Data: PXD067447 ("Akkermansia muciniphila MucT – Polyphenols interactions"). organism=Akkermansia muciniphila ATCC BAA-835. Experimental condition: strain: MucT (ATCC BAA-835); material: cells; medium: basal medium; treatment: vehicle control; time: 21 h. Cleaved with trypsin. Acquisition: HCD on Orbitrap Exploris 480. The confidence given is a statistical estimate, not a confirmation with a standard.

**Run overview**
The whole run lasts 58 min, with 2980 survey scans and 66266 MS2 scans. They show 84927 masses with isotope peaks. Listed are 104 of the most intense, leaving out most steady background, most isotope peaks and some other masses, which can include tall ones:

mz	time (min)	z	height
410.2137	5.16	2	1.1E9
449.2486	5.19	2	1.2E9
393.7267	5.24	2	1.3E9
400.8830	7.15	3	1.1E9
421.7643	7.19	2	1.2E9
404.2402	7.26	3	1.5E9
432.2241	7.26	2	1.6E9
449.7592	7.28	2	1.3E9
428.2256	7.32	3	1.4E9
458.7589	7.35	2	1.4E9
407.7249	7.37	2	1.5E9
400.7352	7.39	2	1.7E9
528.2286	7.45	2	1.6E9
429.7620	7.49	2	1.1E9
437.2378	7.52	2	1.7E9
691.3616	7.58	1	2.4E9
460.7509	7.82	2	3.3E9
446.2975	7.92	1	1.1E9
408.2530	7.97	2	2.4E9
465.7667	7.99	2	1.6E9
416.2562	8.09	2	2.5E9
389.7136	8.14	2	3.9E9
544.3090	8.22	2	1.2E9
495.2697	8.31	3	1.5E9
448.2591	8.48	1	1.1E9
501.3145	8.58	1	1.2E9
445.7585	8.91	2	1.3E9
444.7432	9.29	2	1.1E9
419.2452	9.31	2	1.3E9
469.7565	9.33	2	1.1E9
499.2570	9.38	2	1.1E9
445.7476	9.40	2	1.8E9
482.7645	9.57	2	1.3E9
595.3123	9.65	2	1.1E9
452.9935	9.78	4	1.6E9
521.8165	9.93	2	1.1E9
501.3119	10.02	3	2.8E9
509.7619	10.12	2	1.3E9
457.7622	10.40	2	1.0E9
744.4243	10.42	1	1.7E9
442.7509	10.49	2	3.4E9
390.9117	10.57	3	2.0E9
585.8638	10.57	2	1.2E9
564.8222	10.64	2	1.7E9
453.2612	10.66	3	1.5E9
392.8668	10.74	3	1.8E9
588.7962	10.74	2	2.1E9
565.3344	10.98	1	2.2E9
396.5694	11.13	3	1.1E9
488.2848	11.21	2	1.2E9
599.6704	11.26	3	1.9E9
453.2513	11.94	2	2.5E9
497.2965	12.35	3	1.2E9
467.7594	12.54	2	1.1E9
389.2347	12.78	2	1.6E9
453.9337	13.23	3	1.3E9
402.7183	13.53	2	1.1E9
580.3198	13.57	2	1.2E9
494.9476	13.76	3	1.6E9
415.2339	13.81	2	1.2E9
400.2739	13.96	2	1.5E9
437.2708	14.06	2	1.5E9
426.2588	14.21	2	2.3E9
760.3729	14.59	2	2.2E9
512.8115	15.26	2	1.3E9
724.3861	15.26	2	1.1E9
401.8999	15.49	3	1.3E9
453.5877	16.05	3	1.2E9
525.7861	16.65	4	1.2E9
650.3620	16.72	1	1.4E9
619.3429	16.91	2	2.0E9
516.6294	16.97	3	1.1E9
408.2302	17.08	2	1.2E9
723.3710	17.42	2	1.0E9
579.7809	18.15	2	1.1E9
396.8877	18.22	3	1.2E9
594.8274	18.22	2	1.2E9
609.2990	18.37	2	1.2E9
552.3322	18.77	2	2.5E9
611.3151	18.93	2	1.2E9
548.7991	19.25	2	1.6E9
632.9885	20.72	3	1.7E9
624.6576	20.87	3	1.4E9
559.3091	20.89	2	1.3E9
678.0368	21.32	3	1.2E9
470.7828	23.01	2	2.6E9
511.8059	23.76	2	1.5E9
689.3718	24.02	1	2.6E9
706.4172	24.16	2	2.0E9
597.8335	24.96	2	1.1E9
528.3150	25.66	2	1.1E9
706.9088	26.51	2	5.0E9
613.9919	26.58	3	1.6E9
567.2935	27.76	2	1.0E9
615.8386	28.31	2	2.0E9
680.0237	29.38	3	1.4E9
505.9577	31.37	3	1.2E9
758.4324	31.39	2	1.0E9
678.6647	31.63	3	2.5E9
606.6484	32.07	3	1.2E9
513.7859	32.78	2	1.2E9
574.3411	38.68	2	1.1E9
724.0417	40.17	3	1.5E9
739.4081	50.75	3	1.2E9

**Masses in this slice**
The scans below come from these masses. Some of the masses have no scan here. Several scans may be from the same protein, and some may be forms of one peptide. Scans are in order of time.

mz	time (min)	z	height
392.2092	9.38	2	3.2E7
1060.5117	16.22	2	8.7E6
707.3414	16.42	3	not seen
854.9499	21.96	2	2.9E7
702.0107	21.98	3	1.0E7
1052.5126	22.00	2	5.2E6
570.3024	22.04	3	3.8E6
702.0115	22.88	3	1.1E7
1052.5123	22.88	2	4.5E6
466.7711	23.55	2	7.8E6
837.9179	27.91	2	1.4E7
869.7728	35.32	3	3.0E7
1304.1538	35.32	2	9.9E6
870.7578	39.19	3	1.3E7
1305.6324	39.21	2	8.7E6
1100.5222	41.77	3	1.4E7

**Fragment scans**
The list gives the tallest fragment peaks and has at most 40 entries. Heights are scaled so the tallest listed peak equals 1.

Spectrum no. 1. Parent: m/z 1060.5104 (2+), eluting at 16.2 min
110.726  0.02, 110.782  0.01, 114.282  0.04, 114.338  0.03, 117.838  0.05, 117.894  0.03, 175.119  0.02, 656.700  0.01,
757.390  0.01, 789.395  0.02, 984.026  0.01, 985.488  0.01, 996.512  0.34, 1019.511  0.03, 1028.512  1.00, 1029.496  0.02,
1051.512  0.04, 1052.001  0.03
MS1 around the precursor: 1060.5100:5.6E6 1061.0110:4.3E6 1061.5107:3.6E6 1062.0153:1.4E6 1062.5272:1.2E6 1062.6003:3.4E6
Putative peptide: AAAAEEGVQEM[+15.9949]PERVM[+15.9949]TIR
Reliability: possible
Fragment assignments: 175.119 [y1] | 757.390 [y13-CH4SO^2] | 789.395 [y13^2] | 1028.512 [precursor-CH4SO^2] | 1051.512 [precursor-H2O^2] | 1052.001 [precursor-NH3^2]

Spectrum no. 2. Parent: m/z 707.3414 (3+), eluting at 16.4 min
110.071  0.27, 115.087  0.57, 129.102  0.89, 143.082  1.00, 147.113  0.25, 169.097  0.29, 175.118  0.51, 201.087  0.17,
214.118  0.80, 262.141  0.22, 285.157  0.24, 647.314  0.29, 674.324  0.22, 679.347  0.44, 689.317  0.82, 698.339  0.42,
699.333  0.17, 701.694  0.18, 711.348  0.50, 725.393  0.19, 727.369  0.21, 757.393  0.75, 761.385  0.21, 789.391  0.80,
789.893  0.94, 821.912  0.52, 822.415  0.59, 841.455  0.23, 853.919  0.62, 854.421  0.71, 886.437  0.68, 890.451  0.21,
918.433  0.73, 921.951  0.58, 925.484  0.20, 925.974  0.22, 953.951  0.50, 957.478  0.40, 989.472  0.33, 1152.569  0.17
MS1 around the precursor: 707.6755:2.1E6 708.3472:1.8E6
Putative peptide: AAAAEEGVQEM[+15.9949]PERVM[+15.9949]TIR
Reliability: probable
Fragment assignments: 115.087 [a2] | 143.082 [b2] | 175.118 [y1] | 214.118 [b3] | 285.157 [b4] | 647.314 [y10^2] | 679.347 [y11-CH4SO^2] | 699.333 [b8] | 711.348 [y11^2] | 757.393 [y13-CH4SO^2] | 789.391 [y13^2] | 789.893 [y13^2+i] | 821.912 [y14-CH4SO^2] | 822.415 [y14-CH4SO^2+i] | 853.919 [y14^2] | 854.421 [y14^2+i] | 886.437 [y15-CH4SO^2] | 918.433 [y15^2] | 921.951 [y16-CH4SO^2] | 953.951 [y16^2] | 957.478 [y17-CH4SO^2] | 989.472 [y17^2]

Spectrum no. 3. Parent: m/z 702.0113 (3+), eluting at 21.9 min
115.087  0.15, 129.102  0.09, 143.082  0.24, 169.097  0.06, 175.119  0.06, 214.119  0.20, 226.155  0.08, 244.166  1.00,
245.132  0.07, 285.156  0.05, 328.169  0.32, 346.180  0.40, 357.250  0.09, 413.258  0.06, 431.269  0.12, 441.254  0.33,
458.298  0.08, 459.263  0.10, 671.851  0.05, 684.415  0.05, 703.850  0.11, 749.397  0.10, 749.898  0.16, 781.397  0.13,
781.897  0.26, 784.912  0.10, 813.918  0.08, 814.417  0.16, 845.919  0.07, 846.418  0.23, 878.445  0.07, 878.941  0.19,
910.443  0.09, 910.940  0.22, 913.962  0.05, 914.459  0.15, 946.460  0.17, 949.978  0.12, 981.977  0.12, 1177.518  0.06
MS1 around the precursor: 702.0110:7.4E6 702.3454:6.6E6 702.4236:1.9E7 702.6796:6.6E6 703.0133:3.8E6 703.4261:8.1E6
Putative peptide: AAAAEEGVQEM[+15.9949]PERVMTIR
Reliability: possible
Close rivals: AAAAEEGVQEMPERVM[+15.9949]TIR, possible
The site of the modification is ambiguous.
Fragment assignments (best match): 115.087 [a2] | 143.082 [b2] | 175.119 [y1] | 214.119 [b3] | 285.156 [b4] | 749.397 [y13-CH4SO^2] | 749.898 [y13-CH4SO^2+i] | 781.397 [y13^2] | 813.918 [y14-CH4SO^2] | 845.919 [y14^2] | 878.445 [y15-CH4SO^2] | 910.443 [y15^2]

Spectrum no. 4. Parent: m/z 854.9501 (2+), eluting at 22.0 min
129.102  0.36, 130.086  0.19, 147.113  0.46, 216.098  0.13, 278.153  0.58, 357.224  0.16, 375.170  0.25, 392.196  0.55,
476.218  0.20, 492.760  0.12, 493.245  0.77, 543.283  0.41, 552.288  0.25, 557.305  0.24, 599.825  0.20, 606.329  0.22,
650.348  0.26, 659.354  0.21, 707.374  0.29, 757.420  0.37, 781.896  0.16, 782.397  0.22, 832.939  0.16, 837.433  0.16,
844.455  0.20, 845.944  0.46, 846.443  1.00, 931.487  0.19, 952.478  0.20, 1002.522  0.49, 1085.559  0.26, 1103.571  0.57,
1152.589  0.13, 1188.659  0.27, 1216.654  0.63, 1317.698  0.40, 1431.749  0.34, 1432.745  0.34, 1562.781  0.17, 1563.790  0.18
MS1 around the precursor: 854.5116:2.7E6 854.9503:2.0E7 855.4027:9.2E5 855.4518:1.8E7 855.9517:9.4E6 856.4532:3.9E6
Putative peptide: SLRAETVSSATLTNMK
Reliability: confident
Fragment assignments: 129.102 [y1-H2O] | 130.086 [y1-NH3] | 147.113 [y1] | 216.098 [TN internal] | 278.153 [y2] | 357.224 [b3] | 375.170 [y3-NH3] | 392.196 [y3] | 476.218 [y4-NH3] | 492.760 [b10-H2O^2] | 493.245 [y4] | 543.283 [b11-H2O^2] | 552.288 [b11^2] | 557.305 [b5] | 599.825 [b12-H2O^2] | 606.329 [y5] | 650.348 [b13-H2O^2] | 659.354 [b13^2] | 707.374 [y6] | 757.420 [b7] | 781.896 [b15^2] | 782.397 [b15^2+i] | 844.455 [b8] | 845.944 [precursor-H2O^2] | 846.443 [precursor-NH3^2] | 931.487 [b9] | 952.478 [y9] | 1002.522 [b10] | 1085.559 [b11-H2O] | 1103.571 [b11] | 1152.589 [y11] | 1188.659 [a12] | 1216.654 [b12] | 1317.698 [b13] | 1431.749 [b14] | 1432.745 [b14+i] | 1562.781 [b15] | 1563.790 [b15+i]

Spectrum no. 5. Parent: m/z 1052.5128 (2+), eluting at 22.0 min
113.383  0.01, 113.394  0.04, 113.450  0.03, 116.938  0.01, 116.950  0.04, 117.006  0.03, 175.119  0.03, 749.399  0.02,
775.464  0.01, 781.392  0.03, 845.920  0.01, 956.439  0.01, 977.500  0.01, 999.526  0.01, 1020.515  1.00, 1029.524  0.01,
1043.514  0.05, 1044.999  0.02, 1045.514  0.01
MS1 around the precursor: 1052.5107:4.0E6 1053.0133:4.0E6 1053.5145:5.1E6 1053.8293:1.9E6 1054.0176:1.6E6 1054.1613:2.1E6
Against scan 2, this peptide measures about 15.99 Da lighter. Shared peaks include that scan's y1. Moved by the same mass, divided by the ion's charge: that scan's y13^2 to 781.392, y14^2 to 845.920.
Putative peptide: AAAAEEGVQEM[+15.9949]PERVMTIR
Reliability: likely
Close rivals: AAAAEEGVQEMPERVM[+15.9949]TIR, unlikely
The site of the modification is ambiguous.
Fragment assignments (best match): 175.119 [y1] | 749.399 [y13-CH4SO^2] | 775.464 [y6] | 781.392 [y13^2] | 845.920 [y14^2] | 956.439 [b10] | 1020.515 [precursor-CH4SO^2] | 1043.514 [precursor-H2O^2]

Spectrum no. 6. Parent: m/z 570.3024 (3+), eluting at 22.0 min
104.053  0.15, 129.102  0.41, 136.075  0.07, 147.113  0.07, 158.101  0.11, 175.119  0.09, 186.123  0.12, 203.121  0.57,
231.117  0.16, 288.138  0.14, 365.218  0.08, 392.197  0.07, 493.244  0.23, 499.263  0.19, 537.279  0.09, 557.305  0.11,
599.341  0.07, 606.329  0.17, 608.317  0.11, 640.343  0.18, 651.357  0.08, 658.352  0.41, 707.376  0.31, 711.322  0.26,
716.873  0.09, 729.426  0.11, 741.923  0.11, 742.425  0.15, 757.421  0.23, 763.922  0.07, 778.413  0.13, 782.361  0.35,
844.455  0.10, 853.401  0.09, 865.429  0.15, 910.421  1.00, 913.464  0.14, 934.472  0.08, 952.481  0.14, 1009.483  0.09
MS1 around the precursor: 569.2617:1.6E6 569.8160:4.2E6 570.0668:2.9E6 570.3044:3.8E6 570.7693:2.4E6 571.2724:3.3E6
The same neutral mass as scan 4, in a different charge state and at about the same time. Shared peaks include scan 4's b7, b8, y1, y3, y4, y5, y6 and y9.
Putative peptide: SLRAETVSSATLTNMK
Reliability: confident
Fragment assignments: 104.053 [immonium M] | 129.102 [y1-H2O] | 147.113 [y1] | 392.197 [y3] | 493.244 [y4] | 557.305 [b5] | 606.329 [y5] | 640.343 [b6-H2O] | 658.352 [b6] | 707.376 [y6] | 729.426 [a7] | 757.421 [b7] | 778.413 [y7] | 844.455 [b8] | 934.472 [y9-H2O] | 952.481 [y9]
Probable co-eluting peptide: MVGAACASGAFR/2 at m/z 570.77, with 175.119 [y1] | 231.117 [b2] | 288.138 [b3] | 537.279 [y5] | 608.317 [y6] | 711.322 [y7] | 782.361 [y8] | 853.401 [y9] | 910.421 [y10] | 1009.483 [y11]

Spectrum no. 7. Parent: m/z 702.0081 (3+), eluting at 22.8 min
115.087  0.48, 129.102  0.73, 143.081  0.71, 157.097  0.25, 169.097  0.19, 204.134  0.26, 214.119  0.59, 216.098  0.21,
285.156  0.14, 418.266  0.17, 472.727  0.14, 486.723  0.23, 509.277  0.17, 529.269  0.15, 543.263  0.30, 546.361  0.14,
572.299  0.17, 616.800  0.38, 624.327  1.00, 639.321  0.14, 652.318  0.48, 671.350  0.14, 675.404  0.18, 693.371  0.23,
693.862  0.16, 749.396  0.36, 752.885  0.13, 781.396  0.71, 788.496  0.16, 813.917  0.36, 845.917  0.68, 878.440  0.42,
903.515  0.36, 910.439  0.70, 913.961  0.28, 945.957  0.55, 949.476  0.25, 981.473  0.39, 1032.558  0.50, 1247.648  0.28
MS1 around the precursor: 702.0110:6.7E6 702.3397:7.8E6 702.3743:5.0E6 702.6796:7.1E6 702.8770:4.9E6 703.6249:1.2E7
Against scan 2, this peptide measures about 16.00 Da lighter. Shared peaks include scan 2's b2, b3 and b4. Shifted by that mass, divided by the ion's charge: scan 2's y10^2 to 639.321, y13^2 to 781.396, y14^2 to 845.917, y15^2 to 910.439, y16^2 to 945.957.
Putative peptide: AAAAEEGVQEMPERVM[+15.9949]TIR
Reliability: probable
Close rivals: AAAAEEGVQEM[+15.9949]PERVMTIR, unlikely
The site of the modification is ambiguous.
Fragment assignments (best match): 115.087 [a2] | 143.081 [b2] | 214.119 [b3] | 285.156 [b4] | 509.277 [y8^2] | 639.321 [y10^2] | 749.396 [y13-CH4SO^2] | 752.885 [y12^2] | 781.396 [y13^2] | 813.917 [y14-CH4SO^2] | 845.917 [y14^2] | 878.440 [y15-CH4SO^2] | 910.439 [y15^2] | 913.961 [y16-CH4SO^2] | 945.957 [y16^2] | 949.476 [y17-CH4SO^2] | 981.473 [y17^2]
Probable co-eluting peptide: GVSQEDIEKTLGK/2 at m/z 702.38, with 157.097 [b2] | 204.134 [y2] | 418.266 [y4] | 546.361 [y5] | 675.404 [y6] | 903.515 [y8] | 1032.558 [y9] | 1247.648 [y11]

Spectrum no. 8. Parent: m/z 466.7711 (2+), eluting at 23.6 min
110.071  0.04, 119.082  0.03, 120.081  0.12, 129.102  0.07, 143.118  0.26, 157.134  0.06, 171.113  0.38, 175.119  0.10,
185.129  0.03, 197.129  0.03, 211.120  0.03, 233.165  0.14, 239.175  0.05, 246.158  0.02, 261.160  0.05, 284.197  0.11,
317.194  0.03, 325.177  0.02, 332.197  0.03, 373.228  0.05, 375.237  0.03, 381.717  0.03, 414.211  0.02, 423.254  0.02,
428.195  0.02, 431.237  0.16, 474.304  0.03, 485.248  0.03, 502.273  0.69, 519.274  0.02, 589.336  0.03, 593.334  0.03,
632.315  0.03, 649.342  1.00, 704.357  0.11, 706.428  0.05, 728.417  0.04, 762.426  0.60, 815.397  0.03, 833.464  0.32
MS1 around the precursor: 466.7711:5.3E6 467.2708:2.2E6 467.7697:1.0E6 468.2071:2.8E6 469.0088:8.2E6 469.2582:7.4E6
Putative peptide: VALFANAAR
Reliability: confident
Fragment assignments: 120.081 [immonium F] | 143.118 [a2] | 157.134 [AL-CO internal] | 171.113 [b2] | 175.119 [y1] | 185.129 [AL internal] | 233.165 [LF-CO internal] | 246.158 [y2] | 261.160 [LF internal] | 284.197 [b3] | 317.194 [y3] | 325.177 [y6^2] | 332.197 [ALF internal] | 381.717 [y7^2] | 414.211 [y4-NH3] | 431.237 [y4] | 485.248 [y5-NH3] | 502.273 [y5] | 632.315 [y6-NH3] | 649.342 [y6] | 762.426 [y7] | 833.464 [y8]

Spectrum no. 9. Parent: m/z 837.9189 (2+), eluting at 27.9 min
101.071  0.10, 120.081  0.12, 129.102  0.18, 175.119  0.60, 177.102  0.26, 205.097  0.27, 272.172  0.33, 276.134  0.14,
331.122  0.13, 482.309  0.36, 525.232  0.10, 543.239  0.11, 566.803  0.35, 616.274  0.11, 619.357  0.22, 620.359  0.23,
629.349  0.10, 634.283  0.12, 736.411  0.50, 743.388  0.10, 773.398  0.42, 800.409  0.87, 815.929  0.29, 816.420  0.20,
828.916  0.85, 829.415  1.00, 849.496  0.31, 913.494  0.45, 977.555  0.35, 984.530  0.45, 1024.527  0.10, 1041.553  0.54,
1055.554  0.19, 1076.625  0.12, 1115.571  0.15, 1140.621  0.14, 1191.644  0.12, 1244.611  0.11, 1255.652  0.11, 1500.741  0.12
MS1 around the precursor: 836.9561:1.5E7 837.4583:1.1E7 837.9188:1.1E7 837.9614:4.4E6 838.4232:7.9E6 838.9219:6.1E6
Putative peptide: GFAGSDVQIGNM[+15.9949]PLPR
Reliability: confident
Fragment assignments: 101.071 [immonium Q] | 120.081 [immonium F] | 175.119 [y1] | 177.102 [a2] | 205.097 [b2] | 272.172 [y2] | 276.134 [b3] | 331.122 [AGSD internal] | 482.309 [y4] | 616.274 [b7-H2O] | 629.349 [y5] | 634.283 [b7] | 736.411 [y7-CH4SO] | 743.388 [y6] | 800.409 [y7] | 828.916 [precursor-H2O^2] | 829.415 [precursor-H2O^2+i] | 849.496 [y8-CH4SO] | 913.494 [y8] | 977.555 [y9-CH4SO] | 1024.527 [y9-NH3] | 1041.553 [y9] | 1076.625 [y10-CH4SO] | 1140.621 [y10] | 1191.644 [y11-CH4SO] | 1255.652 [y11]

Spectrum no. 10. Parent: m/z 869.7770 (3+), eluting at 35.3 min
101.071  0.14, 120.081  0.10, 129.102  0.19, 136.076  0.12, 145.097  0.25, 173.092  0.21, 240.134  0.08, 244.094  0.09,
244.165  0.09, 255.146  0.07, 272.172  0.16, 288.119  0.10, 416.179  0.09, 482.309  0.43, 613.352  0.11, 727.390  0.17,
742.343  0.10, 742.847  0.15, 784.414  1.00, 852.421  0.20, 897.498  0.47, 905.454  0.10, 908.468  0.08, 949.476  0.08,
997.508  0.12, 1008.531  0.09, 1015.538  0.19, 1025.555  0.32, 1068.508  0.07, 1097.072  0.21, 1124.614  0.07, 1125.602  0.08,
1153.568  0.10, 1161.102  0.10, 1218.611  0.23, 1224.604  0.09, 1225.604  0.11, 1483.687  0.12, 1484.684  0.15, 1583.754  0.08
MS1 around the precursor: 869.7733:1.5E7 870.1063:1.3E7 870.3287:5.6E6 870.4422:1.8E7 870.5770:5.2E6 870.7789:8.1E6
Putative peptide: TADQYTIRGFAGSDVQIGNMPLPR
Reliability: confident
Fragment assignments: 101.071 [immonium Q] | 120.081 [immonium F] | 136.076 [immonium Y] | 145.097 [a2] | 173.092 [b2] | 244.094 [DQ internal] | 255.146 [y2-NH3] | 272.172 [y2] | 288.119 [b3] | 416.179 [b4] | 482.309 [y4] | 613.352 [y5] | 727.390 [y6] | 742.343 [b14^2] | 742.847 [b14^2+i] | 784.414 [y7] | 897.498 [y8] | 949.476 [b8] | 1008.531 [y9-NH3] | 1025.555 [y9] | 1124.614 [y10] | 1153.568 [b10] | 1224.604 [b11] | 1225.604 [b11+i] | 1483.687 [b14] | 1484.684 [b14+i]

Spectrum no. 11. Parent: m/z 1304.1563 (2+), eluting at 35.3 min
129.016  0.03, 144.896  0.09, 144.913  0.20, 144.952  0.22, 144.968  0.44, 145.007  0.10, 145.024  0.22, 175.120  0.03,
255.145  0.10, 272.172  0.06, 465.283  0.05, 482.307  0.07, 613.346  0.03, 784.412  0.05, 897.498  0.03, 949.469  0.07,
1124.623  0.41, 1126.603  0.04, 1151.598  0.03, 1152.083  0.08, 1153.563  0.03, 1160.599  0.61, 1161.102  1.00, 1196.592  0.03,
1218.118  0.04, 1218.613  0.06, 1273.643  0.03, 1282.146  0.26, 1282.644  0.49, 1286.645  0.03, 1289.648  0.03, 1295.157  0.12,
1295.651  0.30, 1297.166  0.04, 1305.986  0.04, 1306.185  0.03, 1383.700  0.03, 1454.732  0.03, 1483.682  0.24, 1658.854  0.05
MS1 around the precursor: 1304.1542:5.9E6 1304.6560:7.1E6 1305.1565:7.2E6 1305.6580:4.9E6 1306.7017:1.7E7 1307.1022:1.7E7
Same neutral mass as scan 10, at another charge and at about the same time. The peaks in common include scan 10's b10, b14, y2, y4, y5, y7, y8 and y10.
Putative peptide: TADQYTIRGFAGSDVQIGNMPLPR
Reliability: confident
Fragment assignments: 175.120 [y1] | 255.145 [y2-NH3] | 272.172 [y2] | 465.283 [y4-NH3] | 482.307 [y4] | 613.346 [y5] | 784.412 [y7] | 897.498 [y8] | 949.469 [b8] | 1124.623 [y10] | 1151.598 [y21-H2O^2] | 1152.083 [y21-NH3^2] | 1153.563 [b10] | 1160.599 [y21^2] | 1161.102 [y21^2+i] | 1218.118 [y22^2] | 1218.613 [y22^2+i] | 1295.157 [precursor-H2O^2] | 1295.651 [precursor-NH3^2] | 1383.700 [y13] | 1454.732 [y14] | 1483.682 [b14] | 1658.854 [y16]

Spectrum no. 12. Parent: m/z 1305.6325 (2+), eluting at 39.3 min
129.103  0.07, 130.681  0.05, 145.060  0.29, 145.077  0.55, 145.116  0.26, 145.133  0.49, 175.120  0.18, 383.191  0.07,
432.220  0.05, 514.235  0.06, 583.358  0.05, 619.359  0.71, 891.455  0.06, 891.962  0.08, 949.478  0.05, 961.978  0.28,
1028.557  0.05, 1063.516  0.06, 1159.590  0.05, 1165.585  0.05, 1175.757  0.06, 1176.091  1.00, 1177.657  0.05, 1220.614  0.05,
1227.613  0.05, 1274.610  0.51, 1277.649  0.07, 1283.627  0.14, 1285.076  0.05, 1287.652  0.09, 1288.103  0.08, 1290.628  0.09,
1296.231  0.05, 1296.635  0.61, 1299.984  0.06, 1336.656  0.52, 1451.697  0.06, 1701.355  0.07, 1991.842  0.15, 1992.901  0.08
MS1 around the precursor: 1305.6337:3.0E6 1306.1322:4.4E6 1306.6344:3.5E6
Putative peptide: GSDSLVEALRMDSSVNTGGDMLLSR
Reliability: probable
Fragment assignments: 145.060 [b2] | 175.120 [y1] | 619.359 [y5] | 949.478 [y9] | 961.978 [y18^2] | 1063.516 [y10] | 1159.590 [b11] | 1176.091 [y22^2] | 1274.610 [b12] | 1296.635 [precursor-H2O^2] | 1336.656 [y13] | 1451.697 [y14]

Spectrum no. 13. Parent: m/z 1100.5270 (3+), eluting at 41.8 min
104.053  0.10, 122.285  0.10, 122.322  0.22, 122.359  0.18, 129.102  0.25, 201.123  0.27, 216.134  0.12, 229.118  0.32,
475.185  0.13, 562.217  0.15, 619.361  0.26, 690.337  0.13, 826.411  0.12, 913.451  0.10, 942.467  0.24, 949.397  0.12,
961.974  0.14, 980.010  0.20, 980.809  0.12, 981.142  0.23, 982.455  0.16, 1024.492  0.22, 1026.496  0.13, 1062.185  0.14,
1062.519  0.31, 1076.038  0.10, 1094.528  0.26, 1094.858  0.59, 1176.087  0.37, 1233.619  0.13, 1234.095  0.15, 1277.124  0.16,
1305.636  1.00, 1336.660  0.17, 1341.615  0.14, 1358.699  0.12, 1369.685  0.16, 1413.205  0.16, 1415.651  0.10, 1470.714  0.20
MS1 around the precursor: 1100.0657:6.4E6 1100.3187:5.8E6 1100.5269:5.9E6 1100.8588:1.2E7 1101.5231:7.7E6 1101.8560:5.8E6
Compared with scan 12, this peptide measures about 689.31 Da heavier. Shared peaks include scan 12's y5, y13, y18^2 and y22^2.
Putative peptide: DLMDSKGSDSLVEALRMDSSVNTGGDMLLSR
Reliability: probable
Fragment assignments: 104.053 [immonium M] | 201.123 [a2] | 216.134 [SK internal] | 229.118 [b2] | 475.185 [b4] | 562.217 [b5] | 619.361 [y5] | 949.397 [b9] | 961.974 [y18^2] | 980.809 [y28^3] | 981.142 [y28^3+i] | 982.455 [b18^2] | 1024.492 [y29^3] | 1026.496 [y19^2] | 1062.185 [y30^3] | 1062.519 [y30^3+i] | 1076.038 [y20^2] | 1094.528 [precursor-H2O^3] | 1094.858 [precursor-NH3^3] | 1176.087 [y22^2] | 1233.619 [y23^2] | 1277.124 [y24^2] | 1305.636 [y25^2] | 1336.660 [y13] | 1369.685 [y26^2] | 1413.205 [y27^2] | 1470.714 [y28^2]

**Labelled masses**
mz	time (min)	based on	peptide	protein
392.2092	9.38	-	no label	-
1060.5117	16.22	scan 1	AAAAEEGVQEM[+15.9949]PERVM[+15.9949]TIR (uncertain)	TonB-dependent receptor (B2UMW9), if the peptide is right
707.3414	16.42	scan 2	AAAAEEGVQEM[+15.9949]PERVM[+15.9949]TIR	TonB-dependent receptor (B2UMW9)
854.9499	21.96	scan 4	SLRAETVSSATLTNMK	TonB-dependent receptor (B2UMW9)
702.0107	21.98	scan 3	AAAAEEGVQEM[+15.9949]PERVMTIR (site uncertain)	TonB-dependent receptor (B2UMW9)
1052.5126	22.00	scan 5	AAAAEEGVQEM[+15.9949]PERVMTIR (site uncertain)	TonB-dependent receptor (B2UMW9)
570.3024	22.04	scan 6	SLRAETVSSATLTNMK	TonB-dependent receptor (B2UMW9)
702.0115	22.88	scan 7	AAAAEEGVQEMPERVM[+15.9949]TIR (site uncertain)	TonB-dependent receptor (B2UMW9)
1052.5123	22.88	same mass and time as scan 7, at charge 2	AAAAEEGVQEMPERVM[+15.9949]TIR (site uncertain)	TonB-dependent receptor (B2UMW9)
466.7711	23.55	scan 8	VALFANAAR	TonB-dependent receptor (B2UMW9)
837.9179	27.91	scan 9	GFAGSDVQIGNM[+15.9949]PLPR	TonB-dependent receptor (B2UMW9)
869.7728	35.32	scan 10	TADQYTIRGFAGSDVQIGNMPLPR	TonB-dependent receptor (B2UMW9)
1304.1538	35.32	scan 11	TADQYTIRGFAGSDVQIGNMPLPR	TonB-dependent receptor (B2UMW9)
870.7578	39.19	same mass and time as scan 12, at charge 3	GSDSLVEALRMDSSVNTGGDMLLSR	TonB-dependent receptor (B2UMW9)
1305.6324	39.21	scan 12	GSDSLVEALRMDSSVNTGGDMLLSR	TonB-dependent receptor (B2UMW9)
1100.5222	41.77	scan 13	DLMDSKGSDSLVEALRMDSSVNTGGDMLLSR	TonB-dependent receptor (B2UMW9)

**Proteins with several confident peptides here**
- Scans 2, 3, 4, 5, 6, 7, 8, 9, 10, 11, 12 and 13: 7 peptides of TonB-dependent receptor (Amuc_0336, B2UMW9). These scans cover residues 40-58, 61-76, 90-144 and 513-521 of its 740 residues. Scan 1 may belong here too.